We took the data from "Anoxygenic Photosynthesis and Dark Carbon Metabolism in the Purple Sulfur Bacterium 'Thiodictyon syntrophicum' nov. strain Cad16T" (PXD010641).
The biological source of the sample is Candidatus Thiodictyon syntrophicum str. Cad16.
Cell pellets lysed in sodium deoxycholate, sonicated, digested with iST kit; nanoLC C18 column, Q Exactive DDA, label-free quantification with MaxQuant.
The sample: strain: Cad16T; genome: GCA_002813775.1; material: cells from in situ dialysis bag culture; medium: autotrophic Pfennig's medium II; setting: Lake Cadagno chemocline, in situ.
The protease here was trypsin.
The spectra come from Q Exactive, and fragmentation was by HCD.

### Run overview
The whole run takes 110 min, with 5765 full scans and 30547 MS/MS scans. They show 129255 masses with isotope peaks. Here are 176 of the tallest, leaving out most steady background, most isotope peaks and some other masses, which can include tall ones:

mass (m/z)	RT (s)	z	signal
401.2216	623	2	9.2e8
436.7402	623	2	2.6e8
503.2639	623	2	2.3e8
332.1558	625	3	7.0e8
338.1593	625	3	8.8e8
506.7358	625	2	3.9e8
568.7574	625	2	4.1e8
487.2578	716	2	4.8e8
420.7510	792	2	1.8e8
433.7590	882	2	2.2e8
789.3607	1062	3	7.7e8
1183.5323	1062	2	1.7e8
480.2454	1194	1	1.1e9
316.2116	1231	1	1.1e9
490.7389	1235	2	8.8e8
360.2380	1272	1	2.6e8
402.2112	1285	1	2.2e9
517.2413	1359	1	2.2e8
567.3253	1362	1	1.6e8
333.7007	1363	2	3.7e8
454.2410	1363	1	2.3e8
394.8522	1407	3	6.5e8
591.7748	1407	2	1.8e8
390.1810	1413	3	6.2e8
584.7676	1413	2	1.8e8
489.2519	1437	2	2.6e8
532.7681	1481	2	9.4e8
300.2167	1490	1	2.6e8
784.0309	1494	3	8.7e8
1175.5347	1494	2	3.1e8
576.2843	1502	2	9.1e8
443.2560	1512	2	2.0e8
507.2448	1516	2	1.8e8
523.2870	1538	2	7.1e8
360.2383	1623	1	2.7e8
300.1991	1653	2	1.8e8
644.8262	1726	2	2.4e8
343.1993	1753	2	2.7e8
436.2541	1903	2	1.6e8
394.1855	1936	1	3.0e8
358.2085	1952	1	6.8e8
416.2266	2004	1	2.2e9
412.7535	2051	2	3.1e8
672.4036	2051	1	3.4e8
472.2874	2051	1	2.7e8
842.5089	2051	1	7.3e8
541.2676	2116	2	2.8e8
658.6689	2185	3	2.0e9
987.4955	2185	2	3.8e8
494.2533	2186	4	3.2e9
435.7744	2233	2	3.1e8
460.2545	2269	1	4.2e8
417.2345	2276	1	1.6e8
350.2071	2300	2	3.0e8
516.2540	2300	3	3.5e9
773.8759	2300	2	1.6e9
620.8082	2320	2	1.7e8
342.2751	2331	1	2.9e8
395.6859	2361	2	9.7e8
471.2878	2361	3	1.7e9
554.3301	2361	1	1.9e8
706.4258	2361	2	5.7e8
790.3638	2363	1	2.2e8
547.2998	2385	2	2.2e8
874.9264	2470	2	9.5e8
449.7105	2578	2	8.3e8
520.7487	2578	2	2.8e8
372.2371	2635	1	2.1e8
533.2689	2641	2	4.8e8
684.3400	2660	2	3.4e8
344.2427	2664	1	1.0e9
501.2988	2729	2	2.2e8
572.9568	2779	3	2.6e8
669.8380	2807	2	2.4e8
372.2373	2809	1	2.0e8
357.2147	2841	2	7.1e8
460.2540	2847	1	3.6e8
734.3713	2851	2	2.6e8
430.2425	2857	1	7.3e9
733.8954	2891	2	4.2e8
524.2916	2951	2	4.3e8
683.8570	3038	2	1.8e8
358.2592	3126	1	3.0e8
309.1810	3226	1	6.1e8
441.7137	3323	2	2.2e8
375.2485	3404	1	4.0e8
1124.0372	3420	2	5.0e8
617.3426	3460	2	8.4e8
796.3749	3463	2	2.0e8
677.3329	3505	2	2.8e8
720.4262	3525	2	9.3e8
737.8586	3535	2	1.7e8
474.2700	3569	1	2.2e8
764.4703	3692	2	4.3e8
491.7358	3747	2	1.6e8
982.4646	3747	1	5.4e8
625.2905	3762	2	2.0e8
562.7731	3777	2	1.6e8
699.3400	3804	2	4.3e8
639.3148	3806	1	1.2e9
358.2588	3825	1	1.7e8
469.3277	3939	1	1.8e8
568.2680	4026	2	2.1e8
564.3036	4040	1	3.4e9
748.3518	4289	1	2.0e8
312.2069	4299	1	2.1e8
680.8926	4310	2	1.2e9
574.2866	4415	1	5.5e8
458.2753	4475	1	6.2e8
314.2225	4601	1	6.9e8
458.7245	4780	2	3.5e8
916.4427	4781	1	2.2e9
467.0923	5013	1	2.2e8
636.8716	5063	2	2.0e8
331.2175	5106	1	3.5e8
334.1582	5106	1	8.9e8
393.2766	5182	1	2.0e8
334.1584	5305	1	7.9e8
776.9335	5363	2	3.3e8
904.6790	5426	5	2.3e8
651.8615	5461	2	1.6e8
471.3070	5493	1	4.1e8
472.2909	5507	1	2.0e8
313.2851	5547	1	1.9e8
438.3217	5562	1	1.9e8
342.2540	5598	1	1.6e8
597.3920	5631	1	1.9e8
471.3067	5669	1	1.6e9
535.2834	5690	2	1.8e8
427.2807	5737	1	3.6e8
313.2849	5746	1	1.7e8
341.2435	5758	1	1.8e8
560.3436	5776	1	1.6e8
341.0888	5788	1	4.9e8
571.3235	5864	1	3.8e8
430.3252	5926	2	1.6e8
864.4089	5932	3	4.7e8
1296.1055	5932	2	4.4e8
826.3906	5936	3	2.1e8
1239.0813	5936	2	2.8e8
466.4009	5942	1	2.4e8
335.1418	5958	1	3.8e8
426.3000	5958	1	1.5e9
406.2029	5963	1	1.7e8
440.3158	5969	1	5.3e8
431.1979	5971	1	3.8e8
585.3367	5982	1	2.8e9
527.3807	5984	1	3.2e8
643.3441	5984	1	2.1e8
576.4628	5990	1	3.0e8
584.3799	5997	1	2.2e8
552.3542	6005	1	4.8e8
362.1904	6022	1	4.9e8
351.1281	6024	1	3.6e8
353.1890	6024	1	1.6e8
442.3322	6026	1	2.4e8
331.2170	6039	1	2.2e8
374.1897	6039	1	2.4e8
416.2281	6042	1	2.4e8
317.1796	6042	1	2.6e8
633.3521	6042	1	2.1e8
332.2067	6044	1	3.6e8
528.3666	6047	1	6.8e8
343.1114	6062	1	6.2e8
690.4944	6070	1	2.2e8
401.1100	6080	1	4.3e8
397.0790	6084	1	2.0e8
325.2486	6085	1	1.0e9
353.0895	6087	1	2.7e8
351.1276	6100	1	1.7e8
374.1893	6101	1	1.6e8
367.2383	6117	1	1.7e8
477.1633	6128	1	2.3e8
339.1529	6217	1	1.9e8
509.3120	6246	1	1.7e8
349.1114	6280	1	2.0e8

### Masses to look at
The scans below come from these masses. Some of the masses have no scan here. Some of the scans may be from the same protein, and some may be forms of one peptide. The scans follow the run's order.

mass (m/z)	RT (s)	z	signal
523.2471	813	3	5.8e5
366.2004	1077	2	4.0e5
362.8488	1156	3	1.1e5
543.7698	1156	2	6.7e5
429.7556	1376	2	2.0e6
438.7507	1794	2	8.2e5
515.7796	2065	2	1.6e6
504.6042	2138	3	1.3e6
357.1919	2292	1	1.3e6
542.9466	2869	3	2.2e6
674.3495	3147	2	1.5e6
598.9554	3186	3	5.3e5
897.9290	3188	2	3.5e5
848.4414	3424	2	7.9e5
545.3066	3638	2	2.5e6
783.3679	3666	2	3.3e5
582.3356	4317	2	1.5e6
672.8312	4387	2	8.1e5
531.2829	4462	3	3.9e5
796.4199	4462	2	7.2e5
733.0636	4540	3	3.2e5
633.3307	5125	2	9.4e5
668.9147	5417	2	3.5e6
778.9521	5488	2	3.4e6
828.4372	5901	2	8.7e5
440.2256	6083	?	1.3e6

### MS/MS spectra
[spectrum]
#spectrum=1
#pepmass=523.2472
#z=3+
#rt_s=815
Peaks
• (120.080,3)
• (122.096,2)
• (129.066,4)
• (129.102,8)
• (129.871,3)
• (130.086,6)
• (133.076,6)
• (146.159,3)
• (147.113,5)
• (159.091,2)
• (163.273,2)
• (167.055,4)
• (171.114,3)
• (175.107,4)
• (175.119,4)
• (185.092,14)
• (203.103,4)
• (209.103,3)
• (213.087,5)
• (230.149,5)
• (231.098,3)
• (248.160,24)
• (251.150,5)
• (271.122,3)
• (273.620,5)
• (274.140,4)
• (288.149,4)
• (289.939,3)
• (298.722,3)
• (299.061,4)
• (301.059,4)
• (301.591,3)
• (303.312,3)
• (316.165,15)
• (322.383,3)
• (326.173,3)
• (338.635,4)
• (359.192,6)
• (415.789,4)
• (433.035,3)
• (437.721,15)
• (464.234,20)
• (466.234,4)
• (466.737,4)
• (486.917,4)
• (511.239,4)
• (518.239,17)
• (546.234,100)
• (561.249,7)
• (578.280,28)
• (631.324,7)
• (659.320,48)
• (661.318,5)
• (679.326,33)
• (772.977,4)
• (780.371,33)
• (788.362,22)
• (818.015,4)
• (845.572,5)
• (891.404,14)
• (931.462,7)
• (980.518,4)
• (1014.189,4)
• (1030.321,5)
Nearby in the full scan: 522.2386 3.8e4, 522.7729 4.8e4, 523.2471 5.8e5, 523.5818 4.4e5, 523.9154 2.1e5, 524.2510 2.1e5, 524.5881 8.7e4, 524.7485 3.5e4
Top candidate: MREEIETTNSETK
Est. probability: 0.99
Protein: DNA-directed RNA polymerase subunit beta' (rpoC, A0A2K8U4H7, Candidatus Thiodictyon)
Peaks accounted for:
mz,ion
129.102,y1-H2O
130.086,y1-NH3
147.113,y1
175.107,internal TT-CO
185.092,internal TT-H2O
203.103,internal TT
213.087,internal ET-H2O
230.149,y2-H2O
231.098,internal ET
248.160,y2
271.122,b2-NH3
273.620,b4(2+)
288.149,b2
359.192,y3-H2O
464.234,y4
518.239,a4
546.234,b4
561.249,y5-NH3
578.280,y5
631.324,a5
659.320,b5
661.318,y6-H2O
679.326,y6
780.371,y7
788.362,b6
891.404,y8-H2O

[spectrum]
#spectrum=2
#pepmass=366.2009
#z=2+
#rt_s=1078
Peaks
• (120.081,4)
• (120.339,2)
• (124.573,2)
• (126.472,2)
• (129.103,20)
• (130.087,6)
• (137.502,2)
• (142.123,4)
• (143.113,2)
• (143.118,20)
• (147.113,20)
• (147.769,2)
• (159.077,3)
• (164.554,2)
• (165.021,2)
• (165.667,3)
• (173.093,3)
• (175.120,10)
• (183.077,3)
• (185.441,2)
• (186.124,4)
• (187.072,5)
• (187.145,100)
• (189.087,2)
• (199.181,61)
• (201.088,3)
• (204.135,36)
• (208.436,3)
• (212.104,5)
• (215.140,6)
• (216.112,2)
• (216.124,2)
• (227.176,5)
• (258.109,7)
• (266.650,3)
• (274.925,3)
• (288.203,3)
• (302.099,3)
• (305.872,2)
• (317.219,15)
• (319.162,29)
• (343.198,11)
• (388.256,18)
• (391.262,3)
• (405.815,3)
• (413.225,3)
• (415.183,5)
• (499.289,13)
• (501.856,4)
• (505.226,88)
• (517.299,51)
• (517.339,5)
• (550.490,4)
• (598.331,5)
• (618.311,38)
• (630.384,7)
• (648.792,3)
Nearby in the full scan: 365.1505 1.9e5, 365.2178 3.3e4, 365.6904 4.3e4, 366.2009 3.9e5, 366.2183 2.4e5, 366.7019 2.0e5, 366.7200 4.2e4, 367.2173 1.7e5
Top candidate: LLGEDGK
Est. probability: 0.98
Protein: DNA-directed RNA polymerase subunit beta' (rpoC, A0A2K8U4H7, Candidatus Thiodictyon)
Peaks accounted for:
mz,ion
129.103,y1-H2O
130.087,y1-NH3
147.113,y1
159.077,internal GE-CO
186.124,y2-H2O
187.072,internal GE
199.181,a2
204.135,y2
227.176,b2
302.099,internal GED
319.162,y3
415.183,internal LGED
505.226,y5
618.311,y6

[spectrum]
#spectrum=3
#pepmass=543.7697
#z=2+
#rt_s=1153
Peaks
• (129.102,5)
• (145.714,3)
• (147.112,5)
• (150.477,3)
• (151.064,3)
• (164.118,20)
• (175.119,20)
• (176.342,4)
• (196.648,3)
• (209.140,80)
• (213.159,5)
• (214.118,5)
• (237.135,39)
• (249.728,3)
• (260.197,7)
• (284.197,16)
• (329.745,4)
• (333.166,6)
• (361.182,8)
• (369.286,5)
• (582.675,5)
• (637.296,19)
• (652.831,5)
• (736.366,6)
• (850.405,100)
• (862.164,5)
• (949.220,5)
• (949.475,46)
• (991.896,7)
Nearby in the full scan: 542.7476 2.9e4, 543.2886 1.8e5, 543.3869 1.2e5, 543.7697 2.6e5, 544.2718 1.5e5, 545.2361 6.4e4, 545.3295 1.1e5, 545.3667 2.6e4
Top candidate: HVNVFEGER
Est. probability: 0.99
Protein: DNA-directed RNA polymerase subunit beta' (rpoC, A0A2K8U4H7, Candidatus Thiodictyon)
Peaks accounted for:
mz,ion
175.119,y1
209.140,a2
214.118,internal VN
237.135,b2
333.166,b3-H2O
361.182,y3
637.296,y5
736.366,y6
850.405,y7
949.475,y8

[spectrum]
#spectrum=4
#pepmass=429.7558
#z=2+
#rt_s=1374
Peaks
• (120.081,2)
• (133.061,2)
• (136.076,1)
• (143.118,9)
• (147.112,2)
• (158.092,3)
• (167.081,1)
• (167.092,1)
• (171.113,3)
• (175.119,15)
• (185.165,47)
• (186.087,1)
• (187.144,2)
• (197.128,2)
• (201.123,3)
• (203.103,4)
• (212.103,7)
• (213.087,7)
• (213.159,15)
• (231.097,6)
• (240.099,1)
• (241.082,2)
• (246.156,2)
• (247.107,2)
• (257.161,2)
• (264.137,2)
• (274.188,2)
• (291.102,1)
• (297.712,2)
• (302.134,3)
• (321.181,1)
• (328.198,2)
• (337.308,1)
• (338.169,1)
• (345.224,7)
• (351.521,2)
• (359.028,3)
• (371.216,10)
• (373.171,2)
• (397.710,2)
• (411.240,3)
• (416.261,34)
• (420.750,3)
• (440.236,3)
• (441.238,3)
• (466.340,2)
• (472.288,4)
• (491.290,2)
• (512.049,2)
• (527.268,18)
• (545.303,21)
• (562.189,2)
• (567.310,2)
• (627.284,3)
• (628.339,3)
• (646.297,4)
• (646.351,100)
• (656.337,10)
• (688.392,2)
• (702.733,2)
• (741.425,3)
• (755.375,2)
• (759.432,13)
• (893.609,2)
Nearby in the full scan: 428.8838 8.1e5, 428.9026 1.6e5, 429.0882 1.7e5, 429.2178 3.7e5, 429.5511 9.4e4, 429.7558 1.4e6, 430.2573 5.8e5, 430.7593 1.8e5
Top candidate: VLTEAAVR
Est. probability: 0.99
Protein: DNA-directed RNA polymerase subunit beta' (rpoC, A0A2K8U4H7, Candidatus Thiodictyon)
Peaks accounted for:
mz,ion
143.118,internal AV-CO
158.092,y1-NH3
171.113,internal AV
175.119,y1
185.165,a2
203.103,internal TE-CO
213.087,internal TE-H2O
213.159,b2
231.097,internal TE
257.161,y2-NH3
274.188,y2
302.134,internal TEA
328.198,y3-NH3
345.224,y3
371.216,y7-H2O(2+)
373.171,internal TEAA
416.261,y4
420.750,p-H2O(2+)
545.303,y5
567.310,b6-H2O
628.339,y6-H2O
646.351,y6
741.425,y7-H2O
759.432,y7

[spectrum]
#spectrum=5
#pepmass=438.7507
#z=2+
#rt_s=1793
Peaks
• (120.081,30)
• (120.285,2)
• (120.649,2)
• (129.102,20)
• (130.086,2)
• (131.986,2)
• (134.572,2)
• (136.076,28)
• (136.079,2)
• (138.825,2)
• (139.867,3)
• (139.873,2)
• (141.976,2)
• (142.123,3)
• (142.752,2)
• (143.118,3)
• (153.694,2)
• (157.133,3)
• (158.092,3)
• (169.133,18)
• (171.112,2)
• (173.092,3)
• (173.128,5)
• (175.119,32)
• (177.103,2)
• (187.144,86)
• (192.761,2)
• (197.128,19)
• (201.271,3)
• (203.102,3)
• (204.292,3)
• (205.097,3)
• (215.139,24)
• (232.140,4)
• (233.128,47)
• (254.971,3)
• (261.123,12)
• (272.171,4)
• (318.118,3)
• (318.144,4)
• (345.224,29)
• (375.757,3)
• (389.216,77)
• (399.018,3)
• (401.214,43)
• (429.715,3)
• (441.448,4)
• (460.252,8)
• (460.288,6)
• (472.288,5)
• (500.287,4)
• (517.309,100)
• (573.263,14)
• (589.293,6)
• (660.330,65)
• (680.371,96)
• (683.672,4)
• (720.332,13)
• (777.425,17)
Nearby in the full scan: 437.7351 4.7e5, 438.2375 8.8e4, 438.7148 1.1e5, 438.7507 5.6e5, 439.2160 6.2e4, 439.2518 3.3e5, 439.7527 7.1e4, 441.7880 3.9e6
Top candidate: VPYGATLR
Est. probability: 0.99
Protein: DNA-directed RNA polymerase subunit beta' (rpoC, A0A2K8U4H7, Candidatus Thiodictyon)
Peaks accounted for:
mz,ion
136.076,immonium Y
158.092,y1-NH3
169.133,a2
173.092,internal AT
175.119,y1
187.144,internal TL-CO
197.128,b2
215.139,internal TL
233.128,internal PY-CO
261.123,internal PY
318.144,internal PYG
389.216,y7(2+)
460.288,y4
500.287,y5-NH3
517.309,y5
589.293,b6
680.371,y6
777.425,y7

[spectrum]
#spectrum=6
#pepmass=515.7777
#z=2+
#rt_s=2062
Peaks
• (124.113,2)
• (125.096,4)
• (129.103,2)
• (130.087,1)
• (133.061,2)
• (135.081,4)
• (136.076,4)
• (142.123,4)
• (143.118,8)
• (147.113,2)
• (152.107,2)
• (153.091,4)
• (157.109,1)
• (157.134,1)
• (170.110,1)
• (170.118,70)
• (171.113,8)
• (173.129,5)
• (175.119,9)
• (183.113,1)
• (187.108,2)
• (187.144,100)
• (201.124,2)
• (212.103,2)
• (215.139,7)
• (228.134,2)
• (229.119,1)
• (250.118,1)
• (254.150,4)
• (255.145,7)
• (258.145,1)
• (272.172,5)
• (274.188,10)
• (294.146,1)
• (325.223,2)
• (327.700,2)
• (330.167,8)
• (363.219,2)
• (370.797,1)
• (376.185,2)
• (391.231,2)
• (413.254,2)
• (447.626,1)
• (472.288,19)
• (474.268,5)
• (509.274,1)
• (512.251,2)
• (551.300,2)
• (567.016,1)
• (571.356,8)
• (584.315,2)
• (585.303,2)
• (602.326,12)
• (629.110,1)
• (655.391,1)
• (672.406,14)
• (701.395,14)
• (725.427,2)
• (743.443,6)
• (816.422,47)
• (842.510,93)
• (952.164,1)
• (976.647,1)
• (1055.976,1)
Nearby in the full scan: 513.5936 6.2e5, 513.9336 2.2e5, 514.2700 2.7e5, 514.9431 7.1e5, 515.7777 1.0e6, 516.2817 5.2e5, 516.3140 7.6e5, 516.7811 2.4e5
Top candidate: TIDVQAEVR
Est. probability: 0.90
Protein: DNA-directed RNA polymerase subunit beta' (rpoC, A0A2K8U4H7, Candidatus Thiodictyon)
Peaks accounted for:
mz,ion
157.109,y1-H2O
175.119,y1
187.144,a2
215.139,b2
274.188,y2
330.167,b3
474.268,y4
584.315,y5-H2O
585.303,y5-NH3
602.326,y5
701.395,y6
816.422,y7

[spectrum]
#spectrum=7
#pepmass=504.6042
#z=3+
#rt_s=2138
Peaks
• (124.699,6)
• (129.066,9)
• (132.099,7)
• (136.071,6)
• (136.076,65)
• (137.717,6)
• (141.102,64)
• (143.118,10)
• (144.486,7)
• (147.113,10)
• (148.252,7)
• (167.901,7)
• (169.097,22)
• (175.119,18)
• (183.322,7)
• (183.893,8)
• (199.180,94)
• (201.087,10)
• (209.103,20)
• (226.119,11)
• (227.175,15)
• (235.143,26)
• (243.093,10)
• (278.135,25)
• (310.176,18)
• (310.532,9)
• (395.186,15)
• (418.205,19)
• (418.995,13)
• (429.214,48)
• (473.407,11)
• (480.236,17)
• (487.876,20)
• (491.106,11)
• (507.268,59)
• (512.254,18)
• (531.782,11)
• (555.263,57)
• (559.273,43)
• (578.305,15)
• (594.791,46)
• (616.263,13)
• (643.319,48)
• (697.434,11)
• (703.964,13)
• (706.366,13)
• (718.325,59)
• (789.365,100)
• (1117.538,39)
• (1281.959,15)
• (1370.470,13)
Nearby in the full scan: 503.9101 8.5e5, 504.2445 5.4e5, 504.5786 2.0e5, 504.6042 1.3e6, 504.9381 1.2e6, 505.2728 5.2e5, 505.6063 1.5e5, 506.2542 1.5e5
Top candidate: LIPAGTGLAYHNER
Est. probability: 0.99
Protein: DNA-directed RNA polymerase subunit beta' (rpoC, A0A2K8U4H7, Candidatus Thiodictyon)
Peaks accounted for:
mz,ion
129.066,internal AG
136.076,immonium Y
141.102,internal PA-CO
169.097,internal PA
175.119,y1
199.180,a2
226.119,internal PAG
227.175,b2
278.135,y4(2+)
395.186,y6(2+)
418.205,y3
429.214,y12(3+)
480.236,y8(2+)
555.263,y4
559.273,y10(2+)
594.791,y11(2+)
643.319,y12(2+)
718.325,y5
789.365,y6
1117.538,y10
Likely co-fragmented peptide: AHINAAQYEAMYK/3 at m/z 503.91, with y1 147.113, b2 209.103, y2 310.176, b5 507.268, y4 512.254, b6 578.305, b7 706.366

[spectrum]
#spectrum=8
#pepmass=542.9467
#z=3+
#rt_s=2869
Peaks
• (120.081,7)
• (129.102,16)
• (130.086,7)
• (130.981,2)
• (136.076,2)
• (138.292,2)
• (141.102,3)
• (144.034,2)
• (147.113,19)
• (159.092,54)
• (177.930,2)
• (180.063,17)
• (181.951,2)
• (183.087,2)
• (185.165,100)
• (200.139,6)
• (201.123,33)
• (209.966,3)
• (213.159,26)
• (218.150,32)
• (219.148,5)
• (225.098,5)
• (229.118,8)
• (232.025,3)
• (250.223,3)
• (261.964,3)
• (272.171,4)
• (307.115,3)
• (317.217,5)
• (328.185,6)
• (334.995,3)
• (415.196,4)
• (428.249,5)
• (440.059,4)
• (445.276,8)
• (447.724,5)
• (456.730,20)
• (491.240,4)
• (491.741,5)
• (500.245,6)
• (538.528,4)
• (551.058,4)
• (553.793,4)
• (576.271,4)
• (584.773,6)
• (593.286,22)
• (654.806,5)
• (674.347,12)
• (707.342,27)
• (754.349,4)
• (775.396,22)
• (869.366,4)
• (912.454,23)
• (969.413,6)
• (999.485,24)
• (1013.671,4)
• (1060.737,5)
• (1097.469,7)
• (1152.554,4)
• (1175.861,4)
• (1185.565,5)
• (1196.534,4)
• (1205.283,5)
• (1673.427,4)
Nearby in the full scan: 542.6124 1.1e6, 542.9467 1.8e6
Top candidate: VIDIWSHTNDQVAK at M+1
Est. probability: 0.99
Protein: DNA-directed RNA polymerase subunit beta' (rpoC, A0A2K8U4H7, Candidatus Thiodictyon)
Peaks accounted for:
mz,ion
129.102,y1-H2O
130.086,y1-NH3
147.113,y1
159.092,immonium W
185.165,a2
200.139,y2-H2O
201.123,y2-NH3
213.159,b2
218.150,y2
225.098,internal SH
229.118,internal ID
317.217,y3
328.185,b3
415.196,internal DIW
428.249,y4-NH3
445.276,y4
447.724,y8-H2O(2+)
456.730,y8(2+)
491.240,y9-H2O(2+)
491.741,y9-H2O(2+) iso1
500.245,y9(2+)
584.773,y10-NH3(2+)
593.286,y10(2+)
674.347,y6
707.342,y12(2+)
775.396,y7
912.454,y8
999.485,y9
1185.565,y10

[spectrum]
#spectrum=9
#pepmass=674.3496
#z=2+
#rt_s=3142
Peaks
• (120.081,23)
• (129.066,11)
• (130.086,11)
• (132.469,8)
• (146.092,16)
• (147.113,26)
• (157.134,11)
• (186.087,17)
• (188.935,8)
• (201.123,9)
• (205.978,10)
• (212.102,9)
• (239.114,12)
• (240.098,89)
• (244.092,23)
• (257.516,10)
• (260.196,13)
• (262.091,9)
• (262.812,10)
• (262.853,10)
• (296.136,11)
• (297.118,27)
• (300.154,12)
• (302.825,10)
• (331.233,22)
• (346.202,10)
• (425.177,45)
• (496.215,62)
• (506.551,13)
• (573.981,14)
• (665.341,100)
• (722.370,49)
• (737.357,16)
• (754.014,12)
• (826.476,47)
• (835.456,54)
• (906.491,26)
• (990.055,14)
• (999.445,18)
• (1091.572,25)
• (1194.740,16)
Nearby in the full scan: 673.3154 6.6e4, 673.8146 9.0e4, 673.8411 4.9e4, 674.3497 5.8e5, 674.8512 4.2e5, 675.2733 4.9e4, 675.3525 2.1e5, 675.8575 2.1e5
Top candidate: QQGQALEFDAIK
Est. probability: 0.99
Protein: DNA-directed RNA polymerase subunit beta' (rpoC, A0A2K8U4H7, Candidatus Thiodictyon)
Peaks accounted for:
mz,ion
120.081,immonium F
130.086,y1-NH3
147.113,y1
186.087,internal QG
239.114,b2-H2O
240.098,b2-NH3
260.196,y2
296.136,b3-H2O
297.118,b3-NH3
300.154,internal DAI
331.233,y3
425.177,b4-NH3
496.215,b5-NH3
665.341,p-H2O(2+)
722.370,y6
737.357,b7-H2O
835.456,y7
906.491,y8
999.445,b9-H2O
1091.572,y10

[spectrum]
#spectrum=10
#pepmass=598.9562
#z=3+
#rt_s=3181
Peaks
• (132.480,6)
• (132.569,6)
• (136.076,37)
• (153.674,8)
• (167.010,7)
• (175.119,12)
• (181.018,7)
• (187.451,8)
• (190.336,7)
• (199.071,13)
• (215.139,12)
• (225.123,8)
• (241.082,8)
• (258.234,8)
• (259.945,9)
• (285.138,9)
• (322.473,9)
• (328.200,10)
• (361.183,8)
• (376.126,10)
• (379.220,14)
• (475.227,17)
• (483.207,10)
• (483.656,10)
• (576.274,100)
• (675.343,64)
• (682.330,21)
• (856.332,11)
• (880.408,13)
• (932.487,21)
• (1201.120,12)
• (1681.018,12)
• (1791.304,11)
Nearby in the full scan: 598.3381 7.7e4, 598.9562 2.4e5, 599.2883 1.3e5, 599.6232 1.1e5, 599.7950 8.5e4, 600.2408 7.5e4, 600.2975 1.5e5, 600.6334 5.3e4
Top candidate: EIEEQYASGLVTNGER
Est. probability: 0.90
Protein: DNA-directed RNA polymerase subunit beta' (rpoC, A0A2K8U4H7, Candidatus Thiodictyon)
Peaks accounted for:
mz,ion
136.076,immonium Y
175.119,y1
215.139,a2
225.123,b2-H2O
361.183,y3
475.227,y4
483.207,b4-H2O
576.274,y5
675.343,y6
932.487,y9

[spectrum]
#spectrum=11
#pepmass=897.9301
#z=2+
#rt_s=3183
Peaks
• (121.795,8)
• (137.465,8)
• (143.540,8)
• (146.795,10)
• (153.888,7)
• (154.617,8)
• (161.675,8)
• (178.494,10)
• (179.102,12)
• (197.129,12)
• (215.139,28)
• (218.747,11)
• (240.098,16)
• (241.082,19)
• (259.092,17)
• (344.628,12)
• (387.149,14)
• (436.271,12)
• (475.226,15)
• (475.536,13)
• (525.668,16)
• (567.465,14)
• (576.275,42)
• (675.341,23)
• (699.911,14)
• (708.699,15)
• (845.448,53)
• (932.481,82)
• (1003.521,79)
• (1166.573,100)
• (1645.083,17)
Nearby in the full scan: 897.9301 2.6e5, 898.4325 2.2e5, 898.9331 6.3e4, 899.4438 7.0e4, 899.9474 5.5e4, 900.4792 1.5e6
Same neutral mass as scan 10, at another charge and at about the same time. The peaks in common include that scan's y4, y5, y6 and y9.
Top candidate: EIEEQYASGLVTNGER
Est. probability: 0.85
Runners-up: another sequence or form [0.15]
Protein: DNA-directed RNA polymerase subunit beta' (rpoC, A0A2K8U4H7, Candidatus Thiodictyon)
Peaks accounted for:
mz,ion
215.139,a2
241.082,internal EE-H2O
259.092,internal EE
387.149,internal EEQ
475.226,y4
576.275,y5
675.341,y6
845.448,y8
932.481,y9
1003.521,y10
1166.573,y11

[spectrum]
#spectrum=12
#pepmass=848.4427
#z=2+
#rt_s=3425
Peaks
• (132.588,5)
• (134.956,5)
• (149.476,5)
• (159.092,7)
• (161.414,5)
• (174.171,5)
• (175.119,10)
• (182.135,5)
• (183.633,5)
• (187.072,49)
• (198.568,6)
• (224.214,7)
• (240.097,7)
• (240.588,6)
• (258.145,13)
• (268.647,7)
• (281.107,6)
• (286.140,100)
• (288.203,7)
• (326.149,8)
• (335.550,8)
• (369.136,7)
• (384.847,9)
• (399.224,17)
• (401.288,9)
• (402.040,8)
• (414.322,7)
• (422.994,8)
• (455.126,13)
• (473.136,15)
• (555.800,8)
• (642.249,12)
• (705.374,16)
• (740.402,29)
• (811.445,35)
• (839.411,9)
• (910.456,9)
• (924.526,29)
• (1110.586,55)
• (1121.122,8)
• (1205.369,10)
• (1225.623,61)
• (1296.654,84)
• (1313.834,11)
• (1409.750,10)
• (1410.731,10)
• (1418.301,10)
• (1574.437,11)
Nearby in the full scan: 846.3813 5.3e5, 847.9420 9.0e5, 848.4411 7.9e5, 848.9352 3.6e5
Top candidate: GEVIADGELASHDILR at M+1
Est. probability: 0.99
Protein: DNA-directed RNA polymerase subunit beta' (rpoC, A0A2K8U4H7, Candidatus Thiodictyon)
Peaks accounted for:
mz,ion
175.119,y1
187.072,b2
258.145,a3
286.140,b3
288.203,y2
399.224,b4
401.288,y3
555.800,y10(2+)
705.374,y13(2+)
740.402,y6
811.445,y7
924.526,y8
1110.586,y10
1225.623,y11
1296.654,y12
1409.750,y13

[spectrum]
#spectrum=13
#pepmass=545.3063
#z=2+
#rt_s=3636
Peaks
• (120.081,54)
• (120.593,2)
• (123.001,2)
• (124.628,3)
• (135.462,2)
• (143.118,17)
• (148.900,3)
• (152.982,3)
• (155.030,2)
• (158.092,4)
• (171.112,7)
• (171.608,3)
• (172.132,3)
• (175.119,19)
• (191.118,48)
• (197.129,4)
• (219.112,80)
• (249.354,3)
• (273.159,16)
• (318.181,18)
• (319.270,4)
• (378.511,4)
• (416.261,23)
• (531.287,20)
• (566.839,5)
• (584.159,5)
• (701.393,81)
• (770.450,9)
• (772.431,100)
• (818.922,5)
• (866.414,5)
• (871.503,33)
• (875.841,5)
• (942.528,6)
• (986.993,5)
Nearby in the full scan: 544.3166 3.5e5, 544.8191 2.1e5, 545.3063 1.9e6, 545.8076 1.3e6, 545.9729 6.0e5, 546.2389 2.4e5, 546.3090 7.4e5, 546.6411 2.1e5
Top candidate: FAVAGIDQLR
Est. probability: 0.99
Protein: DNA-directed RNA polymerase subunit beta' (rpoC, A0A2K8U4H7, Candidatus Thiodictyon)
Peaks accounted for:
mz,ion
120.081,immonium F
143.118,internal AV-CO
158.092,y1-NH3
171.112,internal AV
175.119,y1
191.118,a2
219.112,b2
318.181,b3
416.261,y3
531.287,y4
701.393,y6
772.431,y7
871.503,y8
942.528,y9

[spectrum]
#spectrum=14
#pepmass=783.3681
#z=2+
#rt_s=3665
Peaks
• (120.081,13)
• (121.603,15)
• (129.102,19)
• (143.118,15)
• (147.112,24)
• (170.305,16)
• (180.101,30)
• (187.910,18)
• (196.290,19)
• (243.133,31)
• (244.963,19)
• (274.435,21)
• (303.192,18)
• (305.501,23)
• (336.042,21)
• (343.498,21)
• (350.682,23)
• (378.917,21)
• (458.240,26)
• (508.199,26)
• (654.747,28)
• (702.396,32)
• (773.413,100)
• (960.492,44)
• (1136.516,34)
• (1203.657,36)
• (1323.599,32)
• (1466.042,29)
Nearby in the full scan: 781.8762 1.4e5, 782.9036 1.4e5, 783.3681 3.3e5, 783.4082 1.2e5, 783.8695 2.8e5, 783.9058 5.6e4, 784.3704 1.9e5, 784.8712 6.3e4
Top candidate: IEM(+15.99)DTEELEEALK
Est. probability: 0.75
Runners-up: another sequence or form [0.25]
Protein: DNA-directed RNA polymerase subunit beta' (rpoC, A0A2K8U4H7, Candidatus Thiodictyon), if the peptide is right
Peaks accounted for:
mz,ion
129.102,y1-H2O
147.112,y1
243.133,b2
702.396,y6
960.492,y8
1323.599,y11

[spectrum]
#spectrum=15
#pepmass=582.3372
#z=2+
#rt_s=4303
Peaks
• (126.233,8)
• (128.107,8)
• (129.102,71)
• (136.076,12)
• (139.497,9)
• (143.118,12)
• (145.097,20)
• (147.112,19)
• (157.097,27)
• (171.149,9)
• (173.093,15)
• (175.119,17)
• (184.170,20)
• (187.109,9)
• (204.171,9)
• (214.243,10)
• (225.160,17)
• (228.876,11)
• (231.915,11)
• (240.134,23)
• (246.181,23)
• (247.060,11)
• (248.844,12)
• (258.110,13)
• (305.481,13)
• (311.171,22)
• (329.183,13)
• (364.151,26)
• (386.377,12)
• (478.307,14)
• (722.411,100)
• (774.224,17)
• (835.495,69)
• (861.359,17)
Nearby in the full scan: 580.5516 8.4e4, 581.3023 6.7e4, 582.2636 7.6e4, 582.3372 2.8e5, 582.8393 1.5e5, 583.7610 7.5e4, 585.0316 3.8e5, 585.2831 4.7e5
Top candidate: GVTALAEYLVK
Est. probability: 0.99
Protein: DNA-directed RNA polymerase subunit beta' (rpoC, A0A2K8U4H7, Candidatus Thiodictyon)
Peaks accounted for:
mz,ion
129.102,a2
136.076,immonium Y
145.097,internal TA-CO
147.112,y1
157.097,b2
173.093,internal TA
240.134,b3-H2O
246.181,y2
311.171,b4-H2O
329.183,b4
364.151,internal AEY
722.411,y6
835.495,y7

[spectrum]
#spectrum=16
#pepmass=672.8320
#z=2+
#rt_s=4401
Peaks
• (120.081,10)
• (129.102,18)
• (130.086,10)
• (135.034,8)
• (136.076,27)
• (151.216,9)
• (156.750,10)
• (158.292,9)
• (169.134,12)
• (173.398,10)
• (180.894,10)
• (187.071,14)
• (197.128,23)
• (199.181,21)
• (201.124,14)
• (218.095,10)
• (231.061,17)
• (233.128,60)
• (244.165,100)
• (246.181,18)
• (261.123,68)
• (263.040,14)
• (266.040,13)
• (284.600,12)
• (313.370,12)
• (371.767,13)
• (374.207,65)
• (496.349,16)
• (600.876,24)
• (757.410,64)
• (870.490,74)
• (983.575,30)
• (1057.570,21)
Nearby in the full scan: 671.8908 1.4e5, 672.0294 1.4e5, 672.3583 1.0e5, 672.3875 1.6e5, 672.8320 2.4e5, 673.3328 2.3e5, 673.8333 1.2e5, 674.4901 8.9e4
Top candidate: DDGETVEELIPK
Est. probability: 0.65
Runners-up: another sequence or form [0.35]
Protein: DNA-directed RNA polymerase subunit beta' (rpoC, A0A2K8U4H7, Candidatus Thiodictyon), if the peptide is right
Peaks accounted for:
mz,ion
129.102,y1-H2O
130.086,y1-NH3
231.061,b2
244.165,y2
1057.570,y9

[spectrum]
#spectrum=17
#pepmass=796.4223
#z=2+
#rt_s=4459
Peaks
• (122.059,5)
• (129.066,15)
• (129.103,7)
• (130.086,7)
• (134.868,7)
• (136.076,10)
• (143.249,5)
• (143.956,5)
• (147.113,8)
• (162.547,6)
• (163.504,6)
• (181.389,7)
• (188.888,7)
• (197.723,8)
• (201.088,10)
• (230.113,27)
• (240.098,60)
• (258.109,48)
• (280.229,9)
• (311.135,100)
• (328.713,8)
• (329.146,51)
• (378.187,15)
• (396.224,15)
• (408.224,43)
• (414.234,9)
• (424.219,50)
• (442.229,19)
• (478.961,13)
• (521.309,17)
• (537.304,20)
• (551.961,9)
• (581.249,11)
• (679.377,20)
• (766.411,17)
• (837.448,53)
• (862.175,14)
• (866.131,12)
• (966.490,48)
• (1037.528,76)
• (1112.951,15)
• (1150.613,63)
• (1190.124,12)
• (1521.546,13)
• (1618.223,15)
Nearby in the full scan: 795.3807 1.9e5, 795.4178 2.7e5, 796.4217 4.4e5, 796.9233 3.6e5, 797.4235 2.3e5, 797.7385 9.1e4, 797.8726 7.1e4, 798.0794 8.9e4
Top candidate: EQALLAEASGTIGFGK
Est. probability: 0.99
Protein: DNA-directed RNA polymerase subunit beta' (rpoC, A0A2K8U4H7, Candidatus Thiodictyon)
Peaks accounted for:
mz,ion
129.103,y1-H2O
130.086,y1-NH3
147.113,y1
201.088,internal AE
230.113,a2
240.098,b2-H2O
258.109,b2
311.135,b3-H2O
329.146,b3
408.224,y4
414.234,a4
424.219,b4-H2O
442.229,b4
521.309,y5
537.304,b5-H2O
679.377,y7
766.411,y8
837.448,y9
966.490,y10
1037.528,y11
1150.613,y12

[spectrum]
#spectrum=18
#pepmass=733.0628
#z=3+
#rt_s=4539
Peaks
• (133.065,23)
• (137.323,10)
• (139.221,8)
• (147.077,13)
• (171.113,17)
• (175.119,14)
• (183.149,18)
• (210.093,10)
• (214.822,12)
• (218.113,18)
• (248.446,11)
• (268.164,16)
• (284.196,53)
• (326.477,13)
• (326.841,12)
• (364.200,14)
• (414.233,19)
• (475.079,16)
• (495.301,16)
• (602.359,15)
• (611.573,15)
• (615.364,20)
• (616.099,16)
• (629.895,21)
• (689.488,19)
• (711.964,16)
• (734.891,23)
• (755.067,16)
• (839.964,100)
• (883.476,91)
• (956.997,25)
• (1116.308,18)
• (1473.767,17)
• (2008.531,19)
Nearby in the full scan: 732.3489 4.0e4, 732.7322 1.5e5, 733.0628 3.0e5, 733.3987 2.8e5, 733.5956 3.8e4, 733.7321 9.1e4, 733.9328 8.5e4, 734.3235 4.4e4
Top candidate: GLLM(+15.99)SPIIEGGDVVEPLRER at M+1
Est. probability: 0.90
Protein: DNA-directed RNA polymerase subunit beta' (rpoC, A0A2K8U4H7, Candidatus Thiodictyon)
Peaks accounted for:
mz,ion
171.113,b2
175.119,y1
284.196,b3
734.891,y13(2+)
839.964,y15(2+)
883.476,y16(2+)
956.997,y17(2+)

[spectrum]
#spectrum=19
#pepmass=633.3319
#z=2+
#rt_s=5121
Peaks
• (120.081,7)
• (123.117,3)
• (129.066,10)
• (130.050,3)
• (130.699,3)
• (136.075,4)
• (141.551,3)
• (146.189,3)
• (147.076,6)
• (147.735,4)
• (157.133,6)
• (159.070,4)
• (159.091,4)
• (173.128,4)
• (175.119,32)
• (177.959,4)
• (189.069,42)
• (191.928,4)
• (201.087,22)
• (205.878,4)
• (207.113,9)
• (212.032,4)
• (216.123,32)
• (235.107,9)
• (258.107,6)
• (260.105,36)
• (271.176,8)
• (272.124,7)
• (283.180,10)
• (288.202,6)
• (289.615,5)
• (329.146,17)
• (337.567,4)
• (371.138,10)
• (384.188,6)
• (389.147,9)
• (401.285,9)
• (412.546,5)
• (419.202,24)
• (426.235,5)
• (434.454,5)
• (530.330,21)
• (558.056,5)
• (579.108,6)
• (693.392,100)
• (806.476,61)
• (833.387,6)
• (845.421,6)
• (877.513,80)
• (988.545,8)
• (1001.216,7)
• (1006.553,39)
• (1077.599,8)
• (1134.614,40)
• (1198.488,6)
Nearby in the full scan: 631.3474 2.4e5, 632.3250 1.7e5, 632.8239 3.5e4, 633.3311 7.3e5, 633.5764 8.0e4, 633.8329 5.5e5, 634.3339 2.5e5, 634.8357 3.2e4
Top candidate: MGAEAIYELLR
Est. probability: 0.99
Protein: DNA-directed RNA polymerase subunit beta' (rpoC, A0A2K8U4H7, Candidatus Thiodictyon)
Peaks accounted for:
mz,ion
129.066,internal GA
136.075,immonium Y
175.119,y1
189.069,b2
201.087,internal AE
258.107,internal GAE
260.105,b3
271.176,y2-NH3
272.124,internal AEA
288.202,y2
329.146,internal GAEA
371.138,b4-H2O
389.147,b4
401.285,y3
530.330,y4
693.392,y5
806.476,y6
877.513,y7
988.545,y8-H2O
1006.553,y8
1077.599,y9
1134.614,y10

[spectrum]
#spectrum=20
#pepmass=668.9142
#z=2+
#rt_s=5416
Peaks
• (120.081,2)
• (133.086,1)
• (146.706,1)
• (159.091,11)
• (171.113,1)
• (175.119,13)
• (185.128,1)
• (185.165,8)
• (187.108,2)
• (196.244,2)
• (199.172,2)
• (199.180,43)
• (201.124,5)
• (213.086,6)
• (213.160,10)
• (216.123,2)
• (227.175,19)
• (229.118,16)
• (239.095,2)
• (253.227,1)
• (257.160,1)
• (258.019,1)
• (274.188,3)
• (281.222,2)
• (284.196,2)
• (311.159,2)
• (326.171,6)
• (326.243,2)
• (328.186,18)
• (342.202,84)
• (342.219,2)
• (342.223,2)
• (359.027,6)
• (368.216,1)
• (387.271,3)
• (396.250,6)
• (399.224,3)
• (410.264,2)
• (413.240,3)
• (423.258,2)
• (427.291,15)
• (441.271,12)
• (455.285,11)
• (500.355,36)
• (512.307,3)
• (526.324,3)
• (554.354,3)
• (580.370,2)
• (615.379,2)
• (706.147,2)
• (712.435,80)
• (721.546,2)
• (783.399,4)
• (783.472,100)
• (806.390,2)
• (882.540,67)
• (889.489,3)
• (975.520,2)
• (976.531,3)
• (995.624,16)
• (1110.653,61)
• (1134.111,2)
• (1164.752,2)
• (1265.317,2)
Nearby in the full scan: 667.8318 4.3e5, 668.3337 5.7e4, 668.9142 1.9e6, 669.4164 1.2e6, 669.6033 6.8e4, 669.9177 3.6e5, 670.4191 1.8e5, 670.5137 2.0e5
Top candidate: LLDLVAPDIIVR
Est. probability: 0.99
Protein: DNA-directed RNA polymerase subunit beta' (rpoC, A0A2K8U4H7, Candidatus Thiodictyon)
Peaks accounted for:
mz,ion
171.113,internal VA
175.119,y1
185.165,internal LV-CO
199.180,a2
201.124,internal LD-CO
213.086,internal PD
213.160,internal LV
227.175,b2
229.118,internal LD
257.160,y2-NH3
274.188,y2
284.196,internal LVA
326.171,internal PDI
326.243,internal IIV
328.186,internal DLV
342.202,b3
387.271,y3
399.224,internal DLVA
427.291,a4
441.271,internal LDLV
455.285,b4
500.355,y4
554.354,b5
615.379,y5
712.435,y6
783.472,y7
882.540,y8
995.624,y9
1110.653,y10

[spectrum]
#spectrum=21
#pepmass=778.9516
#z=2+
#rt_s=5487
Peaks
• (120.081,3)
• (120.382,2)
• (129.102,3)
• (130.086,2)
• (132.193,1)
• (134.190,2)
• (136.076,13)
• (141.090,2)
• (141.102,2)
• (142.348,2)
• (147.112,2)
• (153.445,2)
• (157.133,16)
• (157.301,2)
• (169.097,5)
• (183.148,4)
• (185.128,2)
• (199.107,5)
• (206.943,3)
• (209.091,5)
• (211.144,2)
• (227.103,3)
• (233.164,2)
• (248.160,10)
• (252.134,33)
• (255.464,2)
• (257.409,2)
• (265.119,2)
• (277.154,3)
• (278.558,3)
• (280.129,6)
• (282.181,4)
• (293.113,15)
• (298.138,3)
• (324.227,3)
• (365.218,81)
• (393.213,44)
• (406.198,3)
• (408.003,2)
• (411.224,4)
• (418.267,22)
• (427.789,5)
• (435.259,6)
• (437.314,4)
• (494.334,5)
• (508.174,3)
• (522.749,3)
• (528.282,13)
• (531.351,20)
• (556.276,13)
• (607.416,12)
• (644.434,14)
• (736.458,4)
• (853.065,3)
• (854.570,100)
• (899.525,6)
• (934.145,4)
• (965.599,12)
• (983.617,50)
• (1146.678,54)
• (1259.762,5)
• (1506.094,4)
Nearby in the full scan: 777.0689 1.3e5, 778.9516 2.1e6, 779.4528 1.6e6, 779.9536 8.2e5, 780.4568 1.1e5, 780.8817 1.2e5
Top candidate: EPALYEPLLLGITK
Est. probability: 0.99
Protein: DNA-directed RNA polymerase subunit beta' (rpoC, A0A2K8U4H7, Candidatus Thiodictyon)
Peaks accounted for:
mz,ion
129.102,y1-H2O
130.086,y1-NH3
136.076,immonium Y
141.102,internal PA-CO
147.112,y1
157.133,internal AL-CO
169.097,internal PA
183.148,internal PL-CO
185.128,internal AL
199.107,a2
209.091,b2-H2O
211.144,internal PL
227.103,b2
248.160,y2
265.119,internal YE-CO
277.154,internal LY
280.129,b3-H2O
282.181,internal PAL
293.113,internal YE
298.138,b3
324.227,internal PLL
393.213,b4-H2O
406.198,internal LYE
411.224,b4
418.267,y4
427.789,y8(2+)
437.314,internal PLLL
494.334,internal PLLLG
531.351,y5
556.276,b5-H2O
607.416,internal PLLLGI
644.434,y6
854.570,y8
965.599,y9-H2O
983.617,y9
1146.678,y10
1259.762,y11

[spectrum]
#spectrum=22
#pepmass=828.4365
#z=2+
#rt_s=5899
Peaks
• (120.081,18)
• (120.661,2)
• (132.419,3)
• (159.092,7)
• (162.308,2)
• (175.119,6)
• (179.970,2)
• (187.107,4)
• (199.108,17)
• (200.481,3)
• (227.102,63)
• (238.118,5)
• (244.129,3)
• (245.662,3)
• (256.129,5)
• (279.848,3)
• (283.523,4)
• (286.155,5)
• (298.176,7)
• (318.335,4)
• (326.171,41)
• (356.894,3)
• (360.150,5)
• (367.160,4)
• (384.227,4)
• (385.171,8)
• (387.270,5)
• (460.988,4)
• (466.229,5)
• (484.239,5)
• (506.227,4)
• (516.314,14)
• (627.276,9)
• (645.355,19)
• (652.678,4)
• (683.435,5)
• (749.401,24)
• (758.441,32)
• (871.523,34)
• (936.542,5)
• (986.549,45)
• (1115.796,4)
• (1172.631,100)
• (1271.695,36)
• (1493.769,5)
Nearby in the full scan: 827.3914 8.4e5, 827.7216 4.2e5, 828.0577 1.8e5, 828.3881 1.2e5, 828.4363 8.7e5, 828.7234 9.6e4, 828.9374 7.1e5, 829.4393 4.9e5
Top candidate: GTPEVWDILEEVIR
Est. probability: 0.99
Protein: DNA-directed RNA polymerase subunit beta' (rpoC, A0A2K8U4H7, Candidatus Thiodictyon)
Peaks accounted for:
mz,ion
159.092,immonium W
175.119,y1
199.108,internal TP
227.102,internal PE
238.118,b3-H2O
256.129,b3
286.155,internal VW
326.171,internal PEV
367.160,b4-H2O
385.171,b4
387.270,y3
466.229,b5-H2O
484.239,b5
516.314,y4
627.276,internal PEVWD
645.355,y5
749.401,y12(2+)
758.441,y6
871.523,y7
986.549,y8
1172.631,y9
1271.695,y10

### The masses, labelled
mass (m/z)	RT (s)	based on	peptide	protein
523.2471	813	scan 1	MREEIETTNSETK	rpoC
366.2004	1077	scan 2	LLGEDGK	rpoC
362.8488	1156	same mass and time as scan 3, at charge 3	HVNVFEGER	rpoC
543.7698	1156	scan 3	HVNVFEGER	rpoC
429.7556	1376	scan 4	VLTEAAVR	rpoC
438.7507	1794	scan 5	VPYGATLR	rpoC
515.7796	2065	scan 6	TIDVQAEVR	rpoC
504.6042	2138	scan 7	LIPAGTGLAYHNER	rpoC
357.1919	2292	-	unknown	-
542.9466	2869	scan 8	VIDIWSHTNDQVAK at M+1	rpoC
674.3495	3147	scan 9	QQGQALEFDAIK	rpoC
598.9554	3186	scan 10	EIEEQYASGLVTNGER	rpoC
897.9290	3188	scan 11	EIEEQYASGLVTNGER	rpoC
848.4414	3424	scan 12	GEVIADGELASHDILR at M+1	rpoC
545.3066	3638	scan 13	FAVAGIDQLR	rpoC
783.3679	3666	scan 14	IEM(+15.99)DTEELEEALK (uncertain)	rpoC, if the peptide is right
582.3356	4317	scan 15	GVTALAEYLVK	rpoC
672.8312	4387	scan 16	DDGETVEELIPK (uncertain)	rpoC, if the peptide is right
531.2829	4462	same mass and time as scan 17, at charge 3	EQALLAEASGTIGFGK	rpoC
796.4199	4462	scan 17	EQALLAEASGTIGFGK	rpoC
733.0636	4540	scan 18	GLLM(+15.99)SPIIEGGDVVEPLRER at M+1	rpoC
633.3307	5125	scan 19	MGAEAIYELLR	rpoC
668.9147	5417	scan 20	LLDLVAPDIIVR	rpoC
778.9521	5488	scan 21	EPALYEPLLLGITK	rpoC
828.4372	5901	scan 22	GTPEVWDILEEVIR	rpoC
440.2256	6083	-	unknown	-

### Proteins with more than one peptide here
- Scans 1, 2, 3, 4, 5, 6, 7, 8, 9, 10, 11, 12, 13, 15, 17, 18, 19, 20, 21 and 22: 19 peptides of DNA-directed RNA polymerase subunit beta' (rpoC, A0A2K8U4H7, Candidatus Thiodictyon). These scans cover residues 10-21, 181-200, 202-214, 283-294, 405-418, 664-679, 683-696, 820-839, 873-882, 998-1005, 1081-1087, 1153-1168, 1195-1203, 1207-1222, 1225-1235, 1298-1311, 1331-1338 and 1356-1369 of its 1403 residues. Scans 14 and 16 may belong here too.